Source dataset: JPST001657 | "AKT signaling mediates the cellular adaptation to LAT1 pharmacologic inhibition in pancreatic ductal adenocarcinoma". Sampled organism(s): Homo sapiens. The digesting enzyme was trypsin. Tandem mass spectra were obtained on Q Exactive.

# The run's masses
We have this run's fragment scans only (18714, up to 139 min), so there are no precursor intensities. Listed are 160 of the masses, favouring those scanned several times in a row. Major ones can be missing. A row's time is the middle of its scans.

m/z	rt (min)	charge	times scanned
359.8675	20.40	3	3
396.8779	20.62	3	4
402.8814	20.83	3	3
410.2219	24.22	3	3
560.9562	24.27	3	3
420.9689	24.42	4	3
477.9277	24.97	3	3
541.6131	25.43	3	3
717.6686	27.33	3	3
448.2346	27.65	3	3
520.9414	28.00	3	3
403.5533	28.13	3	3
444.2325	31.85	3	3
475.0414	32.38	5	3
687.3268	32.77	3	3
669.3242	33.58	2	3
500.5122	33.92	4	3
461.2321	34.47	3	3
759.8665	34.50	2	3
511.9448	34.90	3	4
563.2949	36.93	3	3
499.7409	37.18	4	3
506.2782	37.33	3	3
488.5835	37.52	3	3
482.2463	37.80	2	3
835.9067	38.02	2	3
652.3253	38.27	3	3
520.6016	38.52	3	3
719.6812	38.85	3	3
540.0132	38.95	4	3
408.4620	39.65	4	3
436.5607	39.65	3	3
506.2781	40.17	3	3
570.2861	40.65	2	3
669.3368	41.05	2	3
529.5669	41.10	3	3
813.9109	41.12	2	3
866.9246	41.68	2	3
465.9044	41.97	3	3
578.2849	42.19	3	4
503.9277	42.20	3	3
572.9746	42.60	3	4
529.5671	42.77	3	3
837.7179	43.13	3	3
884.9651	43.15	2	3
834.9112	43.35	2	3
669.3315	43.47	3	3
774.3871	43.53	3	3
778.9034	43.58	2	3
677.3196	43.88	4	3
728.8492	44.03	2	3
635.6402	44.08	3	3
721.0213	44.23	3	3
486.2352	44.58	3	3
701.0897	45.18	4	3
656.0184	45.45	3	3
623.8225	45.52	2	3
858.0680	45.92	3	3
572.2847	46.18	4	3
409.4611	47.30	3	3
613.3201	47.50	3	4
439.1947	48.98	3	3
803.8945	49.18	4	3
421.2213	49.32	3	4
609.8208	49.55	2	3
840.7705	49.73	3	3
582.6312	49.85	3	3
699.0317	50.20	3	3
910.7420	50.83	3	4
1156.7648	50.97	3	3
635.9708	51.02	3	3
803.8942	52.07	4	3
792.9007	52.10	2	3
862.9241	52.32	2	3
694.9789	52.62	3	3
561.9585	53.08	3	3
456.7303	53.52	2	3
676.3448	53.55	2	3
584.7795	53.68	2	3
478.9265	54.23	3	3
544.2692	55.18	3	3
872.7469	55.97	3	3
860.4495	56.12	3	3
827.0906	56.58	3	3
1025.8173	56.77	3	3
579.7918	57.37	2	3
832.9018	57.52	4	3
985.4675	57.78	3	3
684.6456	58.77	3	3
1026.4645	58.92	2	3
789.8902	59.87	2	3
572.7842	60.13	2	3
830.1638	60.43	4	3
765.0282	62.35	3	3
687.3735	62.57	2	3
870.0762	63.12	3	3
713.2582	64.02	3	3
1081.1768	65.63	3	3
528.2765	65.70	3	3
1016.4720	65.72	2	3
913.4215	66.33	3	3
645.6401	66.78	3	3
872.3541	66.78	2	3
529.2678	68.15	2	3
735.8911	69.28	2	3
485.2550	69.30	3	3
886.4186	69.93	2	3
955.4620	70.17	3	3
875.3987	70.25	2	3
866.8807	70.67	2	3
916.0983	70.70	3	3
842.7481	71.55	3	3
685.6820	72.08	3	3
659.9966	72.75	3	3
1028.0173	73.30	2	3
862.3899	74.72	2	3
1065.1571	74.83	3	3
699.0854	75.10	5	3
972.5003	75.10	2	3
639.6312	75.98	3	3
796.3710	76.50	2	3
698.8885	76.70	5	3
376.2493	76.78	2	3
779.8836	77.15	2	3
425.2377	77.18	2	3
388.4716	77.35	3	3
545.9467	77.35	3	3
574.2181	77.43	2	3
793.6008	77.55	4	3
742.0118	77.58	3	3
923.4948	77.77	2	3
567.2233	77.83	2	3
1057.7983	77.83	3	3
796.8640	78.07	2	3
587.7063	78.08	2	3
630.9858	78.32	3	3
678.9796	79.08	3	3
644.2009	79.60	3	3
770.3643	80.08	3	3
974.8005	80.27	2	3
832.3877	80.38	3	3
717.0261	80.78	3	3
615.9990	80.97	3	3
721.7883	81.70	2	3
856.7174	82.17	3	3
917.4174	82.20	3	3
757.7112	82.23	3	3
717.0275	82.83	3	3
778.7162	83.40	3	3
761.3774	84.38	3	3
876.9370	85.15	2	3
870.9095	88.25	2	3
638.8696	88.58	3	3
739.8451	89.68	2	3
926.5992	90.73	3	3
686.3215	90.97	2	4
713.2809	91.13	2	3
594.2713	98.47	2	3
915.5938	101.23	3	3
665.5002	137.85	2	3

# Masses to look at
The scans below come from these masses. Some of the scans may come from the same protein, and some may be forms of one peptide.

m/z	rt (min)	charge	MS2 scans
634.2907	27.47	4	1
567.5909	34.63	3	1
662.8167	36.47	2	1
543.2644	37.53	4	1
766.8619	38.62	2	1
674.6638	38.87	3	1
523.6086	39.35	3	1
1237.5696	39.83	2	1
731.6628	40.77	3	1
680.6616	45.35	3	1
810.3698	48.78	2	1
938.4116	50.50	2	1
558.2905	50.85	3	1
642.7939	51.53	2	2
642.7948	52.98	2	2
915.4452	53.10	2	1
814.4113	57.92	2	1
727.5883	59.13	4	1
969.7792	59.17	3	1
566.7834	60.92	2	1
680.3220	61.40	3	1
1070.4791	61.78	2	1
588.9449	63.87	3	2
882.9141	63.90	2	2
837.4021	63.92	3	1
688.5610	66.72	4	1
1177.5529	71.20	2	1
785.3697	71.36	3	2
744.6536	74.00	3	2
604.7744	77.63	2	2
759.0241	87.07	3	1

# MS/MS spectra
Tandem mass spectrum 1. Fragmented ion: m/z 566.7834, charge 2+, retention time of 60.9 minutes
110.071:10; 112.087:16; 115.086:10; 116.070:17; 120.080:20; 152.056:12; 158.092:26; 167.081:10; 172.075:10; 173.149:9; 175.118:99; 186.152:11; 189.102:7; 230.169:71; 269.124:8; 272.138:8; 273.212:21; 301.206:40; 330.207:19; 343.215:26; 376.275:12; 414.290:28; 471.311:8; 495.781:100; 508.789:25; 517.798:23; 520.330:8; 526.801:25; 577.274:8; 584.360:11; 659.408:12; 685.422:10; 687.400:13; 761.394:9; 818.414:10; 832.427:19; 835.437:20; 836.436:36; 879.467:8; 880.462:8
Interpreted peaks: 112.087 -> imm R-NH3 | 120.080 -> imm F | 158.092 -> y(1)-NH3 | 175.118 -> y(1) | 230.169 -> intact tag | 273.212 -> a(1) | 301.206 -> b(1) | 414.290 -> b(2) | 517.798 -> precursor-H3PO4++ | 584.360 -> b(4)-H3PO4
Peptide call: [+229.1629]-ALTS[+79.9663]FER (confidence 70%) or [+229.1629]-ALT[+79.9663]SFER (confidence 25%)
Protein: Trifunctional enzyme subunit alpha, mitochondrial (HADHA, P40939)

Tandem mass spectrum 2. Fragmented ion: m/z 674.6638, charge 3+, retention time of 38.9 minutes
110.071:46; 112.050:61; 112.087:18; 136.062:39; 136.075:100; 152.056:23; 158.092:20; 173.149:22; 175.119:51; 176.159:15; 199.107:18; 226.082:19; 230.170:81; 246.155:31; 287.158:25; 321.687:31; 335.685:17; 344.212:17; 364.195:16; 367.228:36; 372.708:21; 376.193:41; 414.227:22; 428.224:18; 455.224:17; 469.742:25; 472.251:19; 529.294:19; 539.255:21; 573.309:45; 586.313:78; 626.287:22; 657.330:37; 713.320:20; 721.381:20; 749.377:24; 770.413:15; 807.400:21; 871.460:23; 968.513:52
Interpreted peaks: 110.071 -> imm H | 112.087 -> imm R-NH3 | 158.092 -> y(1)-NH3 | 175.119 -> y(1) | 230.170 -> intact tag | 246.155 -> y(2) | 287.158 -> b(3)-H3PO4++ | 335.685 -> b(4)-H3PO4++ | 364.195 -> b(5)-H3PO4++ | 367.228 -> b(1) | 428.224 -> b(6)-H3PO4++ | 455.224 -> y(4)-NH3 | 472.251 -> y(4) | 573.309 -> b(3)-H3PO4 | 657.330 -> y(6) | 770.413 -> y(7) | 871.460 -> y(8) | 968.513 -> y(9)
Peptide call: [+229.1629]-HHS[+79.9663]PGQTPTLGQPEAR (confidence 99%)
Protein: Centrosomal protein of 170 kDa (CEP170, Q5SW79) (or a close relative)

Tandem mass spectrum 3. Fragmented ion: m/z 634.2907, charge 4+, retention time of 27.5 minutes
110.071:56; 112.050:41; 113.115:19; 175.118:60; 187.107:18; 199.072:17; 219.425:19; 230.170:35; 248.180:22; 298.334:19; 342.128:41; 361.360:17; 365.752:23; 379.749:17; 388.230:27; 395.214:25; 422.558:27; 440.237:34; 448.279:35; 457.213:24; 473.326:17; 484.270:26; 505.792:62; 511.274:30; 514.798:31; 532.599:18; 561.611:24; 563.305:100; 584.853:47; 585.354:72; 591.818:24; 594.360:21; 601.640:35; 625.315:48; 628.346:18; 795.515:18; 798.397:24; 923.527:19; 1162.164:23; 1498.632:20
Interpreted peaks: 110.071 -> imm H | 175.118 -> y(1) | 230.170 -> intact tag | 379.749 -> b(3)++ | 440.237 -> y(4) | 448.279 -> b(4)++ | 505.792 -> b(5)++ | 511.274 -> y(5) | 563.305 -> b(6)++ | 591.818 -> b(7)++ | 625.315 -> y(6) | 798.397 -> b(11)-H3PO4++
Peptide call: [+229.1629]-GNK[+229.1629]HDDGTQS[+79.9663]DSENAGAHR (confidence 55%) or [+229.1629]-GNK[+229.1629]HDDGT[+79.9663]QSDSENAGAHR (confidence 25%) or [+229.1629]-GNK[+229.1629]HDDGTQSDS[+79.9663]ENAGAHR (confidence 20%)
Protein: Centrosomal protein of 170 kDa (CEP170, Q5SW79)

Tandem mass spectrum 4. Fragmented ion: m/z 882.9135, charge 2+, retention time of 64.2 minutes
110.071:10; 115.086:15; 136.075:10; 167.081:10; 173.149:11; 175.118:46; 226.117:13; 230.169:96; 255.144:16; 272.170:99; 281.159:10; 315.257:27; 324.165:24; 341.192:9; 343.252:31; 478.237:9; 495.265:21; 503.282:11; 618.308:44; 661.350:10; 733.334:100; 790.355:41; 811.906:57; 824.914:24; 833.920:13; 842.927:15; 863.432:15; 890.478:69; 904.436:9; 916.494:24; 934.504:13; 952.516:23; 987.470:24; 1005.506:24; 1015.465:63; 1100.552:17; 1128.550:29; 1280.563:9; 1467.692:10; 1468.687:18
Interpreted peaks: 175.118 -> y(1) | 226.117 -> internal PQ | 230.169 -> intact tag | 255.144 -> y(2)-NH3 | 272.170 -> y(2) | 315.257 -> a(1) | 341.192 -> y(3)-H3PO4 | 343.252 -> b(1) | 503.282 -> b(2) | 618.308 -> b(3) | 733.334 -> b(4) | 790.355 -> b(5) | 833.920 -> precursor-H3PO4++ | 934.504 -> y(9)-H3PO4 | 987.470 -> a(7) | 1015.465 -> b(7) | 1100.552 -> a(8) | 1128.550 -> b(8)
Peptide call: [+229.1629]-LC[+57.0215]DDGPQLPTS[+79.9663]PR (confidence 95%)
Protein: Vinexin (SORBS3, O60504)

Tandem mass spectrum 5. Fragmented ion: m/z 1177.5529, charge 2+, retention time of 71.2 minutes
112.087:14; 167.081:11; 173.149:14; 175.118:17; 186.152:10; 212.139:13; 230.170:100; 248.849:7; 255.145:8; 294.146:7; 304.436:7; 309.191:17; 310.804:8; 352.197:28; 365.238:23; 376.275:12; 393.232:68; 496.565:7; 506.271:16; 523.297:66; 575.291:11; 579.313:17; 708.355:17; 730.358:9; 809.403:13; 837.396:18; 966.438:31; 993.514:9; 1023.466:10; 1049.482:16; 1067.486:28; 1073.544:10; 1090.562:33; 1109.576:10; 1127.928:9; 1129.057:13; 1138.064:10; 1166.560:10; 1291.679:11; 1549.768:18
Interpreted peaks: 112.087 -> imm R-NH3 | 175.118 -> y(1) | 230.170 -> intact tag | 255.145 -> y(2)-NH3 | 352.197 -> y(3)-NH3 | 365.238 -> a(1) | 393.232 -> b(1) | 506.271 -> y(5)-NH3 | 523.297 -> y(5) | 579.313 -> b(2) | 708.355 -> b(3) | 809.403 -> a(4) | 837.396 -> b(4) | 966.438 -> b(5) | 993.514 -> y(11)-H3PO4 | 1049.482 -> b(6)-H2O | 1067.486 -> b(6) | 1090.562 -> y(12)-H3PO4 | 1166.560 -> b(7)
Peptide call: [+229.1629]-YWEEETVPTTAGAS[+79.9663]PGPPR (confidence 75%) or [+229.1629]-YWEEETVPT[+79.9663]TAGASPGPPR (confidence 10%) or [+229.1629]-YWEEETVPTT[+79.9663]AGASPGPPR (confidence 10%)
Protein: WD repeat-containing protein 46 (WDR46, O15213)

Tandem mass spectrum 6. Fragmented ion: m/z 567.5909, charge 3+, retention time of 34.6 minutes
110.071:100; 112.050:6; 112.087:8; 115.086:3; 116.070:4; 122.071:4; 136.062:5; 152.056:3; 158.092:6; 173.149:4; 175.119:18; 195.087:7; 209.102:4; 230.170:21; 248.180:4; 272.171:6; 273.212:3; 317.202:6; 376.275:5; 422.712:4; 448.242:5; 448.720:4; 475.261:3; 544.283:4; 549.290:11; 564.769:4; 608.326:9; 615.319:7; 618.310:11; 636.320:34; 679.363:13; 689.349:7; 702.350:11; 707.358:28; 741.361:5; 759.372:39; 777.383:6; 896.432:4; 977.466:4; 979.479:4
Interpreted peaks: 110.071 -> imm H | 112.087 -> imm R-NH3 | 158.092 -> y(1)-NH3 | 175.119 -> y(1) | 195.087 -> internal HG | 209.102 -> internal AH | 230.170 -> intact tag | 317.202 -> b(1) | 422.712 -> b(6)++ | 448.242 -> b(2) | 448.720 -> y(9)-H3PO4++ | 475.261 -> y(4) | 544.283 -> y(5)-H3PO4 | 549.290 -> b(3) | 564.769 -> b(10)-H3PO4++ | 608.326 -> a(4) | 615.319 -> y(6)-H3PO4 | 618.310 -> b(4)-H2O | 636.320 -> b(4) | 679.363 -> a(5) | 689.349 -> b(5)-H2O | 702.350 -> y(7)-H3PO4 | 707.358 -> b(5) | 759.372 -> y(8)-H3PO4 | 896.432 -> y(9)-H3PO4
Peptide call: [+229.1629]-SMTSAHGSAS[+79.9663]VNSR (confidence 95%)
Protein: Centrosomal protein of 170 kDa (CEP170, Q5SW79)

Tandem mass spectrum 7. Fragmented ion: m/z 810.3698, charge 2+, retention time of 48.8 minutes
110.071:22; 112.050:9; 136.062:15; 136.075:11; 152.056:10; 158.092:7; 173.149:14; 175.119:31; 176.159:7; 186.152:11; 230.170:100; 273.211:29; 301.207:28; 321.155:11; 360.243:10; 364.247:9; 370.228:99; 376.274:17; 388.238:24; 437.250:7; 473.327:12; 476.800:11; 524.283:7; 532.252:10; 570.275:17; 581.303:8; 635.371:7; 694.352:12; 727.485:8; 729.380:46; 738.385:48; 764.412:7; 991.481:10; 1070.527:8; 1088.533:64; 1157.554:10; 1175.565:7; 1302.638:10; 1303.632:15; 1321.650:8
Interpreted peaks: 136.075 -> imm Y | 158.092 -> y(1)-NH3 | 175.119 -> y(1) | 230.170 -> intact tag | 273.211 -> a(1) | 301.207 -> b(1) | 321.155 -> y(2)-NH3 | 370.228 -> b(2)-H3PO4 | 437.250 -> y(3) | 524.283 -> y(4) | 635.371 -> b(5)-H3PO4 | 694.352 -> y(6)-CH4SO | 764.412 -> b(6)-H3PO4 | 991.481 -> y(9)-CH4SO | 1088.533 -> y(10)-CH4SO
Peptide call: [+229.1629]-AS[+79.9663]PPAESM[+15.9949]SVYR (confidence 95%) or [+229.1629]-ASPPAES[+79.9663]M[+15.9949]SVYR (confidence 5%)
Protein: Protein TANC2 (TANC2, Q9HCD6)

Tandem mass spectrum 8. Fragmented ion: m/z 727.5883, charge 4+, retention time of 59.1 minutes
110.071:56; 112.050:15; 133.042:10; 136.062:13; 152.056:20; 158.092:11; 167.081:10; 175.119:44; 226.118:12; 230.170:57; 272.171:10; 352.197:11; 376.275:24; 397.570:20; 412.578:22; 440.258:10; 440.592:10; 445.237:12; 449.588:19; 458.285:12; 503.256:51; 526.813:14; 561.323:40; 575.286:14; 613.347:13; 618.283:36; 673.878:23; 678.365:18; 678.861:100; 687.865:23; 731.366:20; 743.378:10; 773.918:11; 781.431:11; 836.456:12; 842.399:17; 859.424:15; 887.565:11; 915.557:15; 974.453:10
Interpreted peaks: 110.071 -> imm H | 133.042 -> imm C(cam) | 158.092 -> y(1)-NH3 | 175.119 -> y(1) | 226.118 -> internal PQ | 230.170 -> intact tag | 458.285 -> b(6)++ | 503.256 -> y(4) | 526.813 -> b(7)++ | 561.323 -> b(8)-H3PO4++ | 618.283 -> y(5) | 673.878 -> b(10)-H3PO4++ | 731.366 -> y(6) | 773.918 -> b(12)-H3PO4++ | 842.399 -> y(7)-NH3 | 859.424 -> y(7) | 887.565 -> a(6) | 915.557 -> b(6) | 974.453 -> y(8)
Peptide call: [+229.1629]-RTFPLAHS[+79.9663]PQAEC[+57.0215]EDQLDAQER (confidence 99%)
Protein: KAT8 regulatory NSL complex subunit 1 (KANSL1, Q7Z3B3)

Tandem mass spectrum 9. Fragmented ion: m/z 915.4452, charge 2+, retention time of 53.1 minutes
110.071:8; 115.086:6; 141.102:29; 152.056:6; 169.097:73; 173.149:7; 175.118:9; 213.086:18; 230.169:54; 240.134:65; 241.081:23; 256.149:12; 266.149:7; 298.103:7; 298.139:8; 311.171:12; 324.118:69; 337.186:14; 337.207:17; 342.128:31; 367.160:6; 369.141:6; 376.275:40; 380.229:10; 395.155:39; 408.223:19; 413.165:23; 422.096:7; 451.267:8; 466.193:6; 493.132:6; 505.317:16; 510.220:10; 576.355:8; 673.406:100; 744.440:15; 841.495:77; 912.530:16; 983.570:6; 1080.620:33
Interpreted peaks: 141.102 -> internal AP-CO | 169.097 -> internal AP | 230.169 -> intact tag | 240.134 -> internal APA | 241.081 -> b(2)-H3PO4 | 266.149 -> internal PAP | 298.139 -> internal PAE | 311.171 -> internal APAA | 337.186 -> internal PAAP | 342.128 -> b(3)-H3PO4 | 376.275 -> y(1) | 408.223 -> internal PAAPA | 413.165 -> b(4)-H3PO4 | 422.096 -> b(3)-H2O | 493.132 -> b(4)-H2O | 505.317 -> y(2) | 510.220 -> b(5)-H3PO4 | 576.355 -> y(3) | 673.406 -> y(4) | 744.440 -> y(5) | 841.495 -> y(6) | 912.530 -> y(7) | 983.570 -> y(8) | 1080.620 -> y(9)
Peptide call: [+42.0106]-S[+79.9663]ETAPAAPAAPAPAEK[+229.1629] (confidence 95%) or [+42.0106]-SET[+79.9663]APAAPAAPAPAEK[+229.1629] (confidence 5%)
Protein: Histone H1.4 (H1-4, P10412)

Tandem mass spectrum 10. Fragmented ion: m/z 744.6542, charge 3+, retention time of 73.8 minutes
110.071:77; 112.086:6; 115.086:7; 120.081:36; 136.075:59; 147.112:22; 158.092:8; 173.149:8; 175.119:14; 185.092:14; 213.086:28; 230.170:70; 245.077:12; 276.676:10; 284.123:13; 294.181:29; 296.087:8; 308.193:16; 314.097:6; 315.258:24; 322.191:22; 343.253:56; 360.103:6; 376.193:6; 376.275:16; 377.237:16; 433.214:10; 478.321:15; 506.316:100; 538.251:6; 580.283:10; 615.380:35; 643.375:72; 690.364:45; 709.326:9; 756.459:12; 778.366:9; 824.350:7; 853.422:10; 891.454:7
Interpreted peaks: 112.086 -> imm R-NH3 | 120.081 -> imm F | 136.075 -> imm Y | 158.092 -> y(1)-NH3 | 175.119 -> y(1) | 230.170 -> intact tag | 376.193 -> y(3) | 377.237 -> b(1) | 433.214 -> y(4) | 580.283 -> y(5) | 690.364 -> b(4) | 709.326 -> y(6) | 824.350 -> y(7)
Peptide call: [+229.1629]-FPTDY[+79.9663]ASTSEDEFGSNR (confidence 30%) or [+229.1629]-FPTDYAS[+79.9663]TSEDEFGSNR (confidence 30%) or [+229.1629]-FPTDYAST[+79.9663]SEDEFGSNR (confidence 15%) or [+229.1629]-FPTDYASTS[+79.9663]EDEFGSNR (confidence 15%)
Protein: Centrosomal protein of 170 kDa (CEP170, Q5SW79)

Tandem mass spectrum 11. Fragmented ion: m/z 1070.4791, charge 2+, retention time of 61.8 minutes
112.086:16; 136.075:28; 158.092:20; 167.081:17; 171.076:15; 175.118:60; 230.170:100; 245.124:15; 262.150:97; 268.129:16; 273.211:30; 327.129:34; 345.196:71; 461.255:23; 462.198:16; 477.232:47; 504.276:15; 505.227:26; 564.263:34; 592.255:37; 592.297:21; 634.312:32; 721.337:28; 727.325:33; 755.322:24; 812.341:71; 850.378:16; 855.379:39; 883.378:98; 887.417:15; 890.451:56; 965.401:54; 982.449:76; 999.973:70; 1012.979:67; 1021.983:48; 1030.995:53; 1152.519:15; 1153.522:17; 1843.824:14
Interpreted peaks: 112.086 -> imm R-NH3 | 136.075 -> imm Y | 158.092 -> y(1)-NH3 | 175.118 -> y(1) | 230.170 -> intact tag | 245.124 -> y(2)-NH3 | 262.150 -> y(2) | 345.196 -> b(1) | 477.232 -> a(2) | 504.276 -> y(4) | 505.227 -> b(2) | 564.263 -> a(3) | 592.255 -> b(3) | 727.325 -> a(4) | 755.322 -> b(4) | 812.341 -> b(5) | 855.379 -> a(6) | 883.378 -> b(6) | 890.451 -> y(8) | 982.449 -> b(7) | 1152.519 -> b(9)-H3PO4 | 1153.522 -> b(9)-H3PO4 isotope
Peptide call: [+229.1629]-DC[+57.0215]SYGAVTS[+79.9663]PTSTLESR (confidence 90%) or [+229.1629]-DC[+57.0215]SYGAVT[+79.9663]SPTSTLESR (confidence 10%)
Protein: Protein TANC2 (TANC2, Q9HCD6)

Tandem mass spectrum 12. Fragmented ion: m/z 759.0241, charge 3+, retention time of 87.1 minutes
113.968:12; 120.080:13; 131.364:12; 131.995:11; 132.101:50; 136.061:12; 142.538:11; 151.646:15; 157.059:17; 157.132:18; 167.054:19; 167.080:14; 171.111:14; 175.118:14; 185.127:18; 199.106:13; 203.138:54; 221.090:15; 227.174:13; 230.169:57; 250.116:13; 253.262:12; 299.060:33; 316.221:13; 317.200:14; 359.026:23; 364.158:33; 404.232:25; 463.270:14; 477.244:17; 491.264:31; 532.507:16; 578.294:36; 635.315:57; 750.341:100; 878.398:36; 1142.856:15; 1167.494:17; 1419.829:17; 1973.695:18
Interpreted peaks: 132.101 -> y(1) | 171.111 -> internal PT-CO | 185.127 -> y(2)-H2O | 199.106 -> internal PT | 203.138 -> y(2) | 227.174 -> internal LL | 230.169 -> intact tag | 316.221 -> y(3) | 317.200 -> b(1) | 404.232 -> b(2) | 463.270 -> a(3) | 491.264 -> b(3) | 578.294 -> b(4) | 635.315 -> b(5) | 750.341 -> b(6) | 878.398 -> b(7) | 1167.494 -> b(10)
Peptide call: [+229.1629]-SSSSGDQSSDSLNS[+79.9663]PTLLAL (confidence 80%) or [+229.1629]-SSSSGDQSSDSLNSPT[+79.9663]LLAL (confidence 10%) or [+229.1629]-SSSSGDQSSDS[+79.9663]LNSPTLLAL (confidence 5%)
Protein: Fos-related antigen 2 (FOSL2, P15408)

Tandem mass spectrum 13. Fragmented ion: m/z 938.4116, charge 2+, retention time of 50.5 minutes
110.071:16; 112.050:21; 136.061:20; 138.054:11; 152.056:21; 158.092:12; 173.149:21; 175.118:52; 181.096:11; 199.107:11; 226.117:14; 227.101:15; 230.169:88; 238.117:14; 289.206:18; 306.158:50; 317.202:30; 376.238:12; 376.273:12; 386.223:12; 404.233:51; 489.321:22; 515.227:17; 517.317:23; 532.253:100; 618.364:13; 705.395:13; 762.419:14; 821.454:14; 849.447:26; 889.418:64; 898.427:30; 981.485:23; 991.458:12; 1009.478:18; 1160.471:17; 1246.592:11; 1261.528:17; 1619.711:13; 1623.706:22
Interpreted peaks: 158.092 -> y(1)-NH3 | 175.118 -> y(1) | 199.107 -> internal PE-CO | 227.101 -> internal PE | 230.169 -> intact tag | 289.206 -> a(1) | 306.158 -> y(2) | 317.202 -> b(1) | 376.238 -> a(2) | 386.223 -> b(2)-H2O | 404.233 -> b(2) | 489.321 -> a(3) | 515.227 -> y(4)-NH3 | 517.317 -> b(3) | 532.253 -> y(4) | 618.364 -> b(4) | 705.395 -> b(5) | 762.419 -> b(6) | 821.454 -> a(7) | 849.447 -> b(7) | 889.418 -> precursor-H3PO4++ | 981.485 -> a(8) | 1009.478 -> b(8) | 1160.471 -> y(11)-H3PO4 | 1246.592 -> b(11)-H3PO4 | 1261.528 -> y(12)-H3PO4
Peptide call: [+229.1629]-SSITSGSC[+57.0215]PGT[+79.9663]PEMR (confidence 99%)
Protein: Protein TANC2 (TANC2, Q9HCD6)

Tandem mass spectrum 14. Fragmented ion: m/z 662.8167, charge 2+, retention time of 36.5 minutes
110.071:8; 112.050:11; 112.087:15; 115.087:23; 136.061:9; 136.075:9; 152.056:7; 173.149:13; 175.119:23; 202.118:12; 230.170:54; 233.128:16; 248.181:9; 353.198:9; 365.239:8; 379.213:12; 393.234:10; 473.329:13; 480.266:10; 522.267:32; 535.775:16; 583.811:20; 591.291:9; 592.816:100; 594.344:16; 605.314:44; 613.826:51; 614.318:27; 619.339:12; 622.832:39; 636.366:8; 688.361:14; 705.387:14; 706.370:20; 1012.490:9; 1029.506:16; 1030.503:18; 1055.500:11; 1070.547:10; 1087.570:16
Interpreted peaks: 112.087 -> imm R-NH3 | 136.075 -> imm Y | 175.119 -> y(1) | 230.170 -> intact tag | 353.198 -> b(4)-H3PO4++ | 365.239 -> a(1) | 393.234 -> b(1) | 480.266 -> b(2) | 522.267 -> y(4) | 591.291 -> y(5)-H3PO4 | 613.826 -> precursor-H3PO4++ | 619.339 -> b(3)-NH3 | 636.366 -> b(3) | 705.387 -> b(4)-H3PO4
Peptide call: [+229.1629]-YSRS[+79.9663]PYSR (confidence 98%)
Protein: Serine/arginine-rich splicing factor 8 (SRSF8, Q9BRL6)

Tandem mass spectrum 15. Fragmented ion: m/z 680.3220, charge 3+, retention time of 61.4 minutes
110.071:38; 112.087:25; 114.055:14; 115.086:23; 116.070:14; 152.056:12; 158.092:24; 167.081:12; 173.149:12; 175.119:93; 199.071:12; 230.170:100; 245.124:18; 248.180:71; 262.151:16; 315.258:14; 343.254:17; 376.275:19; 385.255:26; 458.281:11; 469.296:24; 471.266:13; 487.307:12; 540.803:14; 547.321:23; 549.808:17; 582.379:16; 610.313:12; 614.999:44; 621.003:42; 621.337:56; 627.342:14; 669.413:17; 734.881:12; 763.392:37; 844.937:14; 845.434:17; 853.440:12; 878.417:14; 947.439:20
Interpreted peaks: 112.087 -> imm R-NH3 | 158.092 -> y(1)-NH3 | 175.119 -> y(1) | 230.170 -> intact tag | 245.124 -> y(2)-NH3 | 262.151 -> y(2) | 315.258 -> a(1) | 343.254 -> b(1) | 469.296 -> b(3)-H2O | 487.307 -> b(3) | 547.321 -> y(5) | 582.379 -> b(4)-H2O | 669.413 -> b(5)-H3PO4 | 763.392 -> y(7) | 878.417 -> y(8) | 947.439 -> y(9)-H3PO4
Peptide call: [+229.1629]-LGSLS[+79.9663]ARS[+79.9663]DSEATISR (confidence 85%) or [+229.1629]-LGS[+79.9663]LSARS[+79.9663]DSEATISR (confidence 10%)
Protein: Centrosomal protein of 170 kDa (CEP170, Q5SW79)

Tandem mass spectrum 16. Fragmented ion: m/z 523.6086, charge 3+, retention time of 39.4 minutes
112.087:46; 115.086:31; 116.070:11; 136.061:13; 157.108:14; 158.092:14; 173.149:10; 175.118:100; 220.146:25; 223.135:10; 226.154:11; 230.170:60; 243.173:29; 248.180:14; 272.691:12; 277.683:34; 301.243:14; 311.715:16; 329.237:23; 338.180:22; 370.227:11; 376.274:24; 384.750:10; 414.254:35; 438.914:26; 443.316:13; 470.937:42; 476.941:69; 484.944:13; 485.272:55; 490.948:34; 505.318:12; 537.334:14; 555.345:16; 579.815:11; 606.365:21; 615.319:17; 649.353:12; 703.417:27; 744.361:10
Interpreted peaks: 112.087 -> imm R-NH3 | 157.108 -> y(1)-H2O | 158.092 -> y(1)-NH3 | 175.118 -> y(1) | 223.135 -> y(3)++ | 230.170 -> intact tag | 243.173 -> b(2)++ | 277.683 -> b(3)-H3PO4++ | 301.243 -> a(1) | 329.237 -> b(1) | 338.180 -> y(5)++ | 490.948 -> precursor-H3PO4+++
Peptide call: [+229.1629]-VRS[+79.9663]LETENRR (confidence 90%) or [+229.1629]-VRSLET[+79.9663]ENRR (confidence 5%)
Protein: Keratin, type I cytoskeletal 18 (KRT18, P05783) (or a close relative)

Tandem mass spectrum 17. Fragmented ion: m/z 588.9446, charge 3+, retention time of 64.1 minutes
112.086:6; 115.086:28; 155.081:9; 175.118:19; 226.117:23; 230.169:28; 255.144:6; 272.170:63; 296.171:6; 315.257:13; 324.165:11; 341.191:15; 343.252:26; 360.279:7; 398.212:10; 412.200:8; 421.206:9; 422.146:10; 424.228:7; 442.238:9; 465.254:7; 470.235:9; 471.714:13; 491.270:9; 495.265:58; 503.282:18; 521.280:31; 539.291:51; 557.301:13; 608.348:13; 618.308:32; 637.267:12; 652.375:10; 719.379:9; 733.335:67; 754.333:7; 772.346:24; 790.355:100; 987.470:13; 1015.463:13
Same neutral mass as scan 4, at another charge and at about the same time. The peaks in common include scan 4's b(1), b(2), b(3), b(4), b(5), b(7), y(1) and y(2).
Interpreted peaks: 112.086 -> imm R-NH3 | 155.081 -> internal GP | 175.118 -> y(1) | 226.117 -> internal PQ | 230.169 -> intact tag | 255.144 -> y(2)-NH3 | 272.170 -> y(2) | 315.257 -> a(1) | 341.191 -> y(3)-H3PO4 | 343.252 -> b(1) | 442.238 -> y(4)-H3PO4 | 503.282 -> b(2) | 539.291 -> y(5)-H3PO4 | 618.308 -> b(3) | 637.267 -> y(5) | 652.375 -> y(6)-H3PO4 | 733.335 -> b(4) | 772.346 -> b(5)-H2O | 790.355 -> b(5) | 987.470 -> a(7) | 1015.463 -> b(7)
Peptide call: [+229.1629]-LC[+57.0215]DDGPQLPTS[+79.9663]PR (confidence 98%)
Protein: Vinexin (SORBS3, O60504)

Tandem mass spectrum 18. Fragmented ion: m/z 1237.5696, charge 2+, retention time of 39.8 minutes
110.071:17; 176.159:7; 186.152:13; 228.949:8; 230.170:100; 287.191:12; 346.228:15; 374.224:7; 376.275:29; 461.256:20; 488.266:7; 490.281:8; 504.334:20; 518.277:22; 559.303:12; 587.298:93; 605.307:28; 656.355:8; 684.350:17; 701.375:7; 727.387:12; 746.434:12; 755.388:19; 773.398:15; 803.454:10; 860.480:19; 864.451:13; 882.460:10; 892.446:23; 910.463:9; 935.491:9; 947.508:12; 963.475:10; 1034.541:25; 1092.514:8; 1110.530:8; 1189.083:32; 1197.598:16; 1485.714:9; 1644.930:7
Interpreted peaks: 110.071 -> imm H | 230.170 -> intact tag | 287.191 -> b(1) | 346.228 -> a(2) | 374.224 -> b(2) | 376.275 -> y(1) | 461.256 -> b(3) | 490.281 -> a(4) | 504.334 -> y(2) | 518.277 -> b(4) | 587.298 -> b(5)-H2O | 605.307 -> b(5) | 684.350 -> b(6)-H2O | 746.434 -> y(5) | 755.388 -> b(7)-H2O | 773.398 -> b(7) | 803.454 -> y(6) | 860.480 -> y(7) | 882.460 -> a(8) | 892.446 -> b(8)-H2O | 910.463 -> b(8) | 947.508 -> y(8) | 963.475 -> b(9)-H2O | 1034.541 -> y(9) | 1110.530 -> b(10) | 1197.598 -> y(10)
Peptide call: [+229.1629]-GSSGSPAHAES[+79.9663]YSSGGGGQQK[+229.1629] (confidence 98%)
Protein: Fos-related antigen 2 (FOSL2, P15408)

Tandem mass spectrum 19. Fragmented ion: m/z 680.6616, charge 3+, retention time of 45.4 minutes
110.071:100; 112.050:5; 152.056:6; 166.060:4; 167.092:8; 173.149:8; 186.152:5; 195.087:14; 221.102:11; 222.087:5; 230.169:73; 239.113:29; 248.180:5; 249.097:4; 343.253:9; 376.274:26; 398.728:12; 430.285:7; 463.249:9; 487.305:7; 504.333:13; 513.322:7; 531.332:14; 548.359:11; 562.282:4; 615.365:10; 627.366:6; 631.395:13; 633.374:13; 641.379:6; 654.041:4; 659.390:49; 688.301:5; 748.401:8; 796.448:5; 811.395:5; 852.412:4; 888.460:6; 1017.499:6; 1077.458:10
Interpreted peaks: 110.071 -> imm H | 230.169 -> intact tag | 343.253 -> b(1) | 376.274 -> y(1) | 398.728 -> b(5)++ | 430.285 -> b(2) | 463.249 -> b(6)++ | 487.305 -> y(2)-NH3 | 504.333 -> y(2) | 513.322 -> b(3)-H2O | 531.332 -> b(3) | 562.282 -> b(8)-H3PO4++ | 615.365 -> y(3)-H2O | 631.395 -> a(4) | 633.374 -> y(3) | 641.379 -> b(4)-H2O | 659.390 -> b(4) | 748.401 -> y(4) | 796.448 -> b(5) | 888.460 -> y(6)-H3PO4 | 1017.499 -> y(7)-H3PO4
Peptide call: [+229.1629]-LSTQHEES[+79.9663]ADEQK[+229.1629] (confidence 99%)
Protein: Zinc finger and SCAN domain-containing protein 21 (ZSCAN21, Q9Y5A6)

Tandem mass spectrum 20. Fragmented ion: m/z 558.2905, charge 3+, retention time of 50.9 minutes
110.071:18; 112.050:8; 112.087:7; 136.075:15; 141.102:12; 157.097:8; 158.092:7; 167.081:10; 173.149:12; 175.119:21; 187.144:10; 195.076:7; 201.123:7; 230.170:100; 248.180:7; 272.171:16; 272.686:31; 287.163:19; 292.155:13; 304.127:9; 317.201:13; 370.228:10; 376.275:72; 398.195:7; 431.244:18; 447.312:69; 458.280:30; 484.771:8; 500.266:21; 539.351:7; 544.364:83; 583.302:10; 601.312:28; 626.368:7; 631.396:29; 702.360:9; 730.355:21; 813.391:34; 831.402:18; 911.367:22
Interpreted peaks: 201.123 -> internal LS | 230.170 -> intact tag | 272.686 -> y(3)++ | 317.201 -> b(1) | 376.275 -> y(1) | 431.244 -> b(2) | 447.312 -> y(2) | 500.266 -> b(3)-H3PO4 | 544.364 -> y(3) | 601.312 -> b(4)-H3PO4 | 631.396 -> y(4) | 730.355 -> b(5)-H3PO4 | 831.402 -> b(6)-H3PO4 | 911.367 -> b(6)-H2O
Peptide call: [+229.1629]-SNS[+79.9663]TETLSPAK[+229.1629] (confidence 80%) or [+229.1629]-SNST[+79.9663]ETLSPAK[+229.1629] (confidence 20%)
Protein: Disintegrin and metalloproteinase domain-containing protein 22 (ADAM22, Q9P0K1)

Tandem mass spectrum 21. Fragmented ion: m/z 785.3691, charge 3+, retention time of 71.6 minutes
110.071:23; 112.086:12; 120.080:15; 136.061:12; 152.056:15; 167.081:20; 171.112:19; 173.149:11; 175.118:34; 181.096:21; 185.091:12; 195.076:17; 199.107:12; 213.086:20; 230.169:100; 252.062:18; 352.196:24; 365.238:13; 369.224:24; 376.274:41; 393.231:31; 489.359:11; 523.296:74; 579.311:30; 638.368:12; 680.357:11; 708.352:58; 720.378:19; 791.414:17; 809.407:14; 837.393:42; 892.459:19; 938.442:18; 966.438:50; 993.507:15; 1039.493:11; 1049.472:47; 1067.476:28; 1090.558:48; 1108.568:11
Interpreted peaks: 112.086 -> imm R-NH3 | 171.112 -> internal PT-CO | 175.118 -> y(1) | 181.096 -> internal PT-H2O | 199.107 -> internal PT | 230.169 -> intact tag | 352.196 -> y(3)-NH3 | 365.238 -> a(1) | 369.224 -> y(3) | 393.231 -> b(1) | 523.296 -> y(5) | 579.311 -> b(2) | 680.357 -> a(3) | 708.352 -> b(3) | 720.378 -> y(8)-H3PO4 | 791.414 -> y(9)-H3PO4 | 837.393 -> b(4) | 892.459 -> y(10)-H3PO4 | 938.442 -> a(5) | 966.438 -> b(5) | 993.507 -> y(11)-H3PO4 | 1039.493 -> a(6) | 1049.472 -> b(6)-H2O | 1067.476 -> b(6) | 1090.558 -> y(12)-H3PO4
Peptide call: [+229.1629]-YWEEETVPTTAGAS[+79.9663]PGPPR (confidence 99%)
Protein: WD repeat-containing protein 46 (WDR46, O15213)

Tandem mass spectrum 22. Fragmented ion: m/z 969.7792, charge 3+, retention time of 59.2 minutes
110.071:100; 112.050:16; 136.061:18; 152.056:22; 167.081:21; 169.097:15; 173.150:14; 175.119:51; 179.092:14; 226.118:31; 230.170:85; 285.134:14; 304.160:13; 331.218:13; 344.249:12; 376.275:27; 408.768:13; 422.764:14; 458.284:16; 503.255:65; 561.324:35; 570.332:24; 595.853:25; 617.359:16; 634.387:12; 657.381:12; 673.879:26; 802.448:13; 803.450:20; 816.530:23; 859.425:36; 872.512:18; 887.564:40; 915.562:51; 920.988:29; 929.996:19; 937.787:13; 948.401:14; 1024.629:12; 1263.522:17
Same neutral mass as scan 8, at another charge and at about the same time. Recurring here: that scan's b(6), b(6)++, y(1), y(4) and y(7).
Interpreted peaks: 110.071 -> imm H | 175.119 -> y(1) | 226.118 -> internal PQ | 230.170 -> intact tag | 304.160 -> y(2) | 422.764 -> b(5)++ | 458.284 -> b(6)++ | 503.255 -> y(4) | 561.324 -> b(8)-H3PO4++ | 617.359 -> b(3)-NH3 | 634.387 -> b(3) | 673.879 -> b(10)-H3PO4++ | 859.425 -> y(7) | 887.564 -> a(6) | 915.562 -> b(6) | 1263.522 -> y(10)
Peptide call: [+229.1629]-RTFPLAHS[+79.9663]PQAEC[+57.0215]EDQLDAQER (confidence 90%)
Protein: KAT8 regulatory NSL complex subunit 1 (KANSL1, Q7Z3B3)

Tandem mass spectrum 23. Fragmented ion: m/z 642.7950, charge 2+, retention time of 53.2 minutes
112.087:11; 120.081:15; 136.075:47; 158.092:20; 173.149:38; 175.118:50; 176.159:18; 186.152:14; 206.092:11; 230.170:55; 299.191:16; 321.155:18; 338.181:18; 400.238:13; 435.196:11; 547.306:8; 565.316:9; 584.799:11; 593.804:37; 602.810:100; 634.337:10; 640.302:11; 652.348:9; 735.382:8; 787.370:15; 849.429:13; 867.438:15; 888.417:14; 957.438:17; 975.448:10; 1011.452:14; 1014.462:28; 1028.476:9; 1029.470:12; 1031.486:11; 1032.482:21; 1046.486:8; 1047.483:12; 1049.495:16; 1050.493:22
Interpreted peaks: 112.087 -> imm R-NH3 | 120.081 -> imm F | 136.075 -> imm Y | 158.092 -> y(1)-NH3 | 175.118 -> y(1) | 230.170 -> intact tag | 321.155 -> y(2)-NH3 | 338.181 -> y(2) | 400.238 -> b(2)-H3PO4 | 435.196 -> y(3)-NH3 | 547.306 -> b(3)-H3PO4 | 593.804 -> precursor-H3PO4++ | 634.337 -> b(4)-H3PO4 | 640.302 -> y(5) | 735.382 -> b(5)-H3PO4 | 787.370 -> y(6) | 849.429 -> b(6)-H3PO4 | 888.417 -> y(7)
Peptide call: [+229.1629]-S[+79.9663]TFSTNYR (confidence 98%)
Protein: Keratin, type I cytoskeletal 18 (KRT18, P05783) (or a close relative)

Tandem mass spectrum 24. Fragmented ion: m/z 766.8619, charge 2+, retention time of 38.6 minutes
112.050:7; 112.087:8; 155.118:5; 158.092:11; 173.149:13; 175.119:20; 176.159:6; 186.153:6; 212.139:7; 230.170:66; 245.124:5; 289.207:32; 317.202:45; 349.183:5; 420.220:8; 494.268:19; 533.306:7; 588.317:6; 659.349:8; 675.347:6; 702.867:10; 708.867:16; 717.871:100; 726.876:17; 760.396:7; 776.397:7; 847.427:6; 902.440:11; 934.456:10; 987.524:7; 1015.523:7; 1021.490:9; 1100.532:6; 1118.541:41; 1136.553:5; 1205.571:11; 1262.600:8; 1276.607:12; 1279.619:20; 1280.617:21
Interpreted peaks: 112.087 -> imm R-NH3 | 158.092 -> y(1)-NH3 | 175.119 -> y(1) | 230.170 -> intact tag | 245.124 -> y(2)-NH3 | 289.207 -> a(1) | 317.202 -> b(1) | 349.183 -> y(3) | 420.220 -> y(4) | 533.306 -> y(5) | 588.317 -> b(4) | 659.349 -> y(7)-H3PO4 | 675.347 -> b(5) | 717.871 -> precursor-H3PO4++ | 760.396 -> y(8)-H3PO4 | 776.397 -> b(6) | 847.427 -> y(9)-H3PO4 | 902.440 -> b(8)-H3PO4 | 934.456 -> y(10)-H3PO4 | 1015.523 -> b(9)-H3PO4 | 1021.490 -> y(11)-H3PO4 | 1118.541 -> y(12)-H3PO4
Peptide call: [+229.1629]-SPSSSTGS[+79.9663]IASSR (confidence 98%)
Protein: Disintegrin and metalloproteinase domain-containing protein 22 (ADAM22, Q9P0K1)

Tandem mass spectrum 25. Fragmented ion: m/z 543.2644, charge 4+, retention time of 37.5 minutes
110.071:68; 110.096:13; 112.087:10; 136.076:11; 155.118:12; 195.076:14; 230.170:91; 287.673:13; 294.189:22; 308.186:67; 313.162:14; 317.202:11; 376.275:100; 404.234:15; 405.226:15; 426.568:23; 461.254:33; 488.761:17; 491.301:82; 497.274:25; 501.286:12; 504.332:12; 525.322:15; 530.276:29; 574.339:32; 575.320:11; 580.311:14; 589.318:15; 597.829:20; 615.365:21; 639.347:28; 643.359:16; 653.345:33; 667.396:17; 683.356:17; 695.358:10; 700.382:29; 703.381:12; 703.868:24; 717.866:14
Interpreted peaks: 110.071 -> imm H | 112.087 -> imm R-NH3 | 230.170 -> intact tag | 317.202 -> b(1) | 376.275 -> y(1) | 404.234 -> b(2) | 461.254 -> b(3) | 491.301 -> y(2) | 497.274 -> b(8)-H3PO4++ | 530.276 -> b(4)-H3PO4 | 574.339 -> y(3)-CH4SO | 589.318 -> b(10)-H3PO4++ | 643.359 -> b(5)-H3PO4 | 653.345 -> b(11)-H3PO4++ | 700.382 -> b(6)-H3PO4 | 703.381 -> y(4)-CH4SO | 717.866 -> b(12)-H3PO4++
Peptide call: [+229.1629]-SSGS[+79.9663]LGHRPSQEM[+15.9949]DK[+229.1629] (confidence 98%)
Protein: Centrosomal protein of 170 kDa (CEP170, Q5SW79)

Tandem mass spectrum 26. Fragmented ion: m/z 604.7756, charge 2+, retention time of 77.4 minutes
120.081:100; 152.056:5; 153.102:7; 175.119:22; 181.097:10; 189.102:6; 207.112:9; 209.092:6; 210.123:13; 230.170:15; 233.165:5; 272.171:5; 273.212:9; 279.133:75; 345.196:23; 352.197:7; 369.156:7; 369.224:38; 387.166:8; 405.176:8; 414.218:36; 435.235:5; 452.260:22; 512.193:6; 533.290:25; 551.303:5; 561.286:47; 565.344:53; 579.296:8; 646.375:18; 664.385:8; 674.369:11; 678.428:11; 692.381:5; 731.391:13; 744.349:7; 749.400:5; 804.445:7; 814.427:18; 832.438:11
Interpreted peaks: 120.081 -> imm F | 230.170 -> intact tag | 279.133 -> y(2) | 345.196 -> b(1) | 414.218 -> b(2)-H2O | 551.303 -> a(3) | 561.286 -> b(3)-H2O | 579.296 -> b(3) | 664.385 -> a(4) | 674.369 -> b(4)-H2O | 692.381 -> b(4) | 731.391 -> b(5)-H2O | 749.400 -> b(5) | 832.438 -> b(6)-H3PO4
Peptide call: [+229.1629]-DSFIGT[+79.9663]PY (confidence 80%) or [+229.1629]-DS[+79.9663]FIGTPY (confidence 15%)
Protein: Serine/threonine-protein kinase 10 (STK10, O94804) (or a close relative)

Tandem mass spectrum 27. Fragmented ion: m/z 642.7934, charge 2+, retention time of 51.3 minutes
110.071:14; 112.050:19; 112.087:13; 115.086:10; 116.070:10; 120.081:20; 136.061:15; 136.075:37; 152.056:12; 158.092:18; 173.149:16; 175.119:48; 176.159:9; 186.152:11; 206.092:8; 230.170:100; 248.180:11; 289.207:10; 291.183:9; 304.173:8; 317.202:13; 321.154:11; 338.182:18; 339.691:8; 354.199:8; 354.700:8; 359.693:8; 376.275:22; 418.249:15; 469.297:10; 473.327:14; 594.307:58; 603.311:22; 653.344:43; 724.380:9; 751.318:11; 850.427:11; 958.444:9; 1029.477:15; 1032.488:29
Interpreted peaks: 112.087 -> imm R-NH3 | 120.081 -> imm F | 136.075 -> imm Y | 158.092 -> y(1)-NH3 | 175.119 -> y(1) | 230.170 -> intact tag | 289.207 -> a(1) | 317.202 -> b(1) | 321.154 -> y(2)-NH3 | 338.182 -> y(2) | 418.249 -> b(2)
Peptide call: [+229.1629]-STFS[+79.9663]TNYR (confidence 60%) or [+229.1629]-STFST[+79.9663]NYR (confidence 40%)
Protein: Keratin, type I cytoskeletal 18 (KRT18, P05783) (or a close relative)

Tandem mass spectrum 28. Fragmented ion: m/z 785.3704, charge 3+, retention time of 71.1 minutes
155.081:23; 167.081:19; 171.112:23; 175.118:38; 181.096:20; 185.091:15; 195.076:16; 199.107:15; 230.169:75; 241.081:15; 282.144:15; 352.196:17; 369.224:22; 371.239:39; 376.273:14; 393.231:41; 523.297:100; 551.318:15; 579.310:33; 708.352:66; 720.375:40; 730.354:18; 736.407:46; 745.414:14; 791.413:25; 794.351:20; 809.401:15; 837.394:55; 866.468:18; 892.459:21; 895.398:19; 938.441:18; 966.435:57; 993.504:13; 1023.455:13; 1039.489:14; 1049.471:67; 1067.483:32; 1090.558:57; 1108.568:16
The same precursor as scan 21. Shared peaks include scan 21's b(2), b(3), b(4), b(5), b(6), y(1), y(3) and y(5).
Interpreted peaks: 155.081 -> internal PG | 171.112 -> internal PT-CO | 175.118 -> y(1) | 181.096 -> internal PT-H2O | 199.107 -> internal PT | 230.169 -> intact tag | 352.196 -> y(3)-NH3 | 369.224 -> y(3) | 393.231 -> b(1) | 523.297 -> y(5) | 551.318 -> a(2) | 579.310 -> b(2) | 708.352 -> b(3) | 720.375 -> y(8)-H3PO4 | 791.413 -> y(9)-H3PO4 | 809.401 -> a(4) | 837.394 -> b(4) | 892.459 -> y(10)-H3PO4 | 938.441 -> a(5) | 966.435 -> b(5) | 993.504 -> y(11)-H3PO4 | 1039.489 -> a(6) | 1049.471 -> b(6)-H2O | 1067.483 -> b(6) | 1090.558 -> y(12)-H3PO4
Peptide call: [+229.1629]-YWEEETVPTTAGAS[+79.9663]PGPPR (confidence 99%)
Protein: WD repeat-containing protein 46 (WDR46, O15213)

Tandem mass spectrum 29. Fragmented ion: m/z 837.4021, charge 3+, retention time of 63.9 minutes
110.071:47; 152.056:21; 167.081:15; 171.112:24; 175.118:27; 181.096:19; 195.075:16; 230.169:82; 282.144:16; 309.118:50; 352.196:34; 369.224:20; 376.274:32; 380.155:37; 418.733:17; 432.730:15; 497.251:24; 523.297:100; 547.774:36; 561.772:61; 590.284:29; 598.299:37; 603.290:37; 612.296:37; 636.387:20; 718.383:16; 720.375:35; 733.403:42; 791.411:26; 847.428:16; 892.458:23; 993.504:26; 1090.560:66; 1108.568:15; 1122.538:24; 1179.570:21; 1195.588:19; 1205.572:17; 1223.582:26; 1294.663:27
Relative to scan 28, this peptide measures about 156.10 Da heavier. Shared peaks include scan 28's y(1), y(3) and y(5). Moved by the same mass: scan 28's b(4) to 993.504 (b(5) here), b(5) to 1122.538 (b(6) here), b(6) to 1223.582 (b(7) here).
Interpreted peaks: 175.118 -> y(1) | 230.169 -> intact tag | 352.196 -> y(3)-NH3 | 369.224 -> y(3) | 432.730 -> b(4)++ | 497.251 -> b(5)++ | 523.297 -> y(5) | 561.772 -> b(6)++ | 603.290 -> b(7)-H2O++ | 612.296 -> b(7)++ | 718.383 -> b(3)-NH3 | 720.375 -> y(8)-H3PO4 | 791.411 -> y(9)-H3PO4 | 847.428 -> b(4)-NH3 | 892.458 -> y(10)-H3PO4 | 993.504 -> b(5) | 1090.560 -> y(12)-H3PO4 | 1122.538 -> b(6) | 1195.588 -> a(7) | 1205.572 -> b(7)-H2O | 1223.582 -> b(7)
Peptide call: [+229.1629]-RYWEEETVPTTAGAS[+79.9663]PGPPR (confidence 99%)
Protein: WD repeat-containing protein 46 (WDR46, O15213)

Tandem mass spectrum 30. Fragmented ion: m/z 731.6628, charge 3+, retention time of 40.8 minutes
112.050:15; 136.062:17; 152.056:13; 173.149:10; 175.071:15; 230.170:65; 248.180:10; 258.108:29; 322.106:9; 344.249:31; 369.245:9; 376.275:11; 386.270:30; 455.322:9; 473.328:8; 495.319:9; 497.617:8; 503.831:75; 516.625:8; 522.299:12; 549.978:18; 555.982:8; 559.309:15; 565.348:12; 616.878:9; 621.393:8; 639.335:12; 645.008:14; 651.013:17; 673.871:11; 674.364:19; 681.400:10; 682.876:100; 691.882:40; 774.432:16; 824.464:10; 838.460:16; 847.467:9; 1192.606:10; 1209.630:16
Interpreted peaks: nothing assigned
Peptide call: unknown

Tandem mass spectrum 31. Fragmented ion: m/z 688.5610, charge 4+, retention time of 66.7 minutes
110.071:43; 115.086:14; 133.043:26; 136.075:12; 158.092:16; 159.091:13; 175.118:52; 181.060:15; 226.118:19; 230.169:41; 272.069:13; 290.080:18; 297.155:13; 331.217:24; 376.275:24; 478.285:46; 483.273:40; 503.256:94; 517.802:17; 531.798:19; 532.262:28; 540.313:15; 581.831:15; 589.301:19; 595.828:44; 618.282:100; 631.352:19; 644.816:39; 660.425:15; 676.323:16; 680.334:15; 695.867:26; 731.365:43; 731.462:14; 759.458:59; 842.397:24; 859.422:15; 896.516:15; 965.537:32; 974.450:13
Compared with scan 22, the neutral mass is about 156.10 Da lighter. The peaks in common include scan 22's y(1), y(4) and y(7). Shifted by that mass: that scan's b(3) to 478.285 (b(2) here), b(6) to 759.458 (b(5) here).
Interpreted peaks: 110.071 -> imm H | 133.043 -> imm C(cam) | 158.092 -> y(1)-NH3 | 175.118 -> y(1) | 226.118 -> internal PQ | 230.169 -> intact tag | 272.069 -> internal EC[+57.0215]-H2O | 290.080 -> internal EC[+57.0215] | 297.155 -> internal PQA | 331.217 -> b(1) | 478.285 -> b(2) | 483.273 -> b(7)-H3PO4++ | 503.256 -> y(4) | 531.798 -> b(8)-H3PO4++ | 532.262 -> b(7)++ | 595.828 -> b(9)-H3PO4++ | 618.282 -> y(5) | 631.352 -> b(10)-H3PO4++ | 644.816 -> b(9)++ | 680.334 -> b(10)++ | 695.867 -> b(11)-H3PO4++ | 731.365 -> y(6) | 731.462 -> a(5) | 759.458 -> b(5) | 842.397 -> y(7)-NH3 | 859.422 -> y(7) | 896.516 -> b(6) | 965.537 -> b(7)-H3PO4 | 974.450 -> y(8)
Peptide call: [+229.1629]-TFPLAHS[+79.9663]PQAEC[+57.0215]EDQLDAQER (confidence 99%)
Protein: KAT8 regulatory NSL complex subunit 1 (KANSL1, Q7Z3B3)

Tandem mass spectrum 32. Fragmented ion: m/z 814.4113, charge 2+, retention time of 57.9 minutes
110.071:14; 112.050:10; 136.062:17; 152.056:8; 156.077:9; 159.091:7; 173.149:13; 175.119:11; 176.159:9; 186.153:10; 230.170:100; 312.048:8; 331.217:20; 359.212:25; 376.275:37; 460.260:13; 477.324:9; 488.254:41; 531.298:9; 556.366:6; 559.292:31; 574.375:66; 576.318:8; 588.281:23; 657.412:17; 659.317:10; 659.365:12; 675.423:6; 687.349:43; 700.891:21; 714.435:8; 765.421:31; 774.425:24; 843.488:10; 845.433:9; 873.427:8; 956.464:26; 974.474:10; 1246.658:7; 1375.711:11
Interpreted peaks: 159.091 -> imm W | 230.170 -> intact tag | 331.217 -> a(1) | 359.212 -> b(1) | 376.275 -> y(1) | 460.260 -> a(2) | 477.324 -> y(2) | 488.254 -> b(2) | 531.298 -> a(3) | 556.366 -> y(3)-H2O | 559.292 -> b(3) | 574.375 -> y(3) | 657.412 -> y(4)-H3PO4 | 687.349 -> b(4) | 765.421 -> precursor-H3PO4++ | 843.488 -> y(5)-H3PO4 | 845.433 -> a(5) | 873.427 -> b(5) | 956.464 -> b(6)-H3PO4
Peptide call: [+229.1629]-EEAQWT[+79.9663]PTK[+229.1629] (confidence 99%)
Protein: Centrosomal protein of 170 kDa (CEP170, Q5SW79)

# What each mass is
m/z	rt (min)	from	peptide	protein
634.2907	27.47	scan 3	[+229.1629]-GNK[+229.1629]HDDGTQS[+79.9663]DSENAGAHR (site uncertain)	CEP170
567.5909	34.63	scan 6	[+229.1629]-SMTSAHGSAS[+79.9663]VNSR	CEP170
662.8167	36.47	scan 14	[+229.1629]-YSRS[+79.9663]PYSR	SRSF8
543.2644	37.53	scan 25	[+229.1629]-SSGS[+79.9663]LGHRPSQEM[+15.9949]DK[+229.1629]	CEP170
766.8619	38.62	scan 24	[+229.1629]-SPSSSTGS[+79.9663]IASSR	ADAM22
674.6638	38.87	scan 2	[+229.1629]-HHS[+79.9663]PGQTPTLGQPEAR	CEP170 (or a close relative)
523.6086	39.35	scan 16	[+229.1629]-VRS[+79.9663]LETENRR (site uncertain)	KRT18 (or a close relative)
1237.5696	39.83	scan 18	[+229.1629]-GSSGSPAHAES[+79.9663]YSSGGGGQQK[+229.1629]	FOSL2
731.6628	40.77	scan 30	unknown	-
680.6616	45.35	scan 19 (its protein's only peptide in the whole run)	[+229.1629]-LSTQHEES[+79.9663]ADEQK[+229.1629]	ZSCAN21 (rests on one peptide)
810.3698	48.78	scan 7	[+229.1629]-AS[+79.9663]PPAESM[+15.9949]SVYR (site uncertain)	TANC2
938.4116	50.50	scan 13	[+229.1629]-SSITSGSC[+57.0215]PGT[+79.9663]PEMR	TANC2
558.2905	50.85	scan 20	[+229.1629]-SNS[+79.9663]TETLSPAK[+229.1629] (site uncertain)	ADAM22
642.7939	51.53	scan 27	[+229.1629]-STFS[+79.9663]TNYR (site uncertain)	KRT18 (or a close relative)
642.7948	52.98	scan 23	[+229.1629]-S[+79.9663]TFSTNYR	KRT18 (or a close relative)
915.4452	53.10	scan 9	[+42.0106]-S[+79.9663]ETAPAAPAAPAPAEK[+229.1629] (site uncertain)	H1-4
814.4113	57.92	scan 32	[+229.1629]-EEAQWT[+79.9663]PTK[+229.1629]	CEP170
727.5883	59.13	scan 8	[+229.1629]-RTFPLAHS[+79.9663]PQAEC[+57.0215]EDQLDAQER	KANSL1
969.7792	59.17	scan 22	[+229.1629]-RTFPLAHS[+79.9663]PQAEC[+57.0215]EDQLDAQER	KANSL1
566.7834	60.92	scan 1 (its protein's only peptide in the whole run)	[+229.1629]-ALTS[+79.9663]FER (site uncertain)	HADHA (rests on one peptide)
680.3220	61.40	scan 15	[+229.1629]-LGSLS[+79.9663]ARS[+79.9663]DSEATISR (site uncertain)	CEP170
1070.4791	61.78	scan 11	[+229.1629]-DC[+57.0215]SYGAVTS[+79.9663]PTSTLESR (site uncertain)	TANC2
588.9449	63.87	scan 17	[+229.1629]-LC[+57.0215]DDGPQLPTS[+79.9663]PR	SORBS3
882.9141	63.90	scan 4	[+229.1629]-LC[+57.0215]DDGPQLPTS[+79.9663]PR	SORBS3
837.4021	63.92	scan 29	[+229.1629]-RYWEEETVPTTAGAS[+79.9663]PGPPR	WDR46
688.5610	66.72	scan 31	[+229.1629]-TFPLAHS[+79.9663]PQAEC[+57.0215]EDQLDAQER	KANSL1
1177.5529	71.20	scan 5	[+229.1629]-YWEEETVPTTAGAS[+79.9663]PGPPR (site uncertain)	WDR46
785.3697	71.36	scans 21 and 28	[+229.1629]-YWEEETVPTTAGAS[+79.9663]PGPPR	WDR46
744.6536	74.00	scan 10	[+229.1629]-FPTDY[+79.9663]ASTSEDEFGSNR (site uncertain)	CEP170
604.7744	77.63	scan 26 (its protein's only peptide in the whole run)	[+229.1629]-DSFIGT[+79.9663]PY (site uncertain)	STK10 (or a close relative) (rests on one peptide)
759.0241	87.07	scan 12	[+229.1629]-SSSSGDQSSDSLNS[+79.9663]PTLLAL (site uncertain)	FOSL2

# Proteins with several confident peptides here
- Scans 2, 3, 6, 10, 15, 25 and 32: 7 peptides of Centrosomal protein of 170 kDa (CEP170, Q5SW79). These scans cover residues 370-388, 463-477, 755-763, 1158-1173, 1216-1229, 1233-1249 and 1527-1542 of its 1584 residues. 1 of the peptides could also come from a close relative.
- Scans 5, 21, 28 and 29: 2 peptides of WD repeat-containing protein 46 (WDR46, O15213). These scans cover residues 27-46 of its 610 residues.
- Scans 7, 11 and 13: 3 peptides of Protein TANC2 (TANC2, Q9HCD6). These scans cover residues 161-177, 424-438 and 1544-1555 of its 1990 residues.
- Scans 8, 22 and 31: 2 peptides of KAT8 regulatory NSL complex subunit 1 (KANSL1, Q7Z3B3). These scans cover residues 1038-1059 of its 1105 residues.
- Scans 12 and 18: 2 peptides of Fos-related antigen 2 (FOSL2, P15408). These scans cover residues 15-35 and 307-326 of its 326 residues.
- Scans 16, 23 and 27: 2 peptides of Keratin, type I cytoskeletal 18 (KRT18, P05783). These scans cover residues 7-14 and 98-107 of its 430 residues.
- Scans 20 and 24: 2 peptides of Disintegrin and metalloproteinase domain-containing protein 22 (ADAM22, Q9P0K1). These scans cover residues 855-878 of its 906 residues.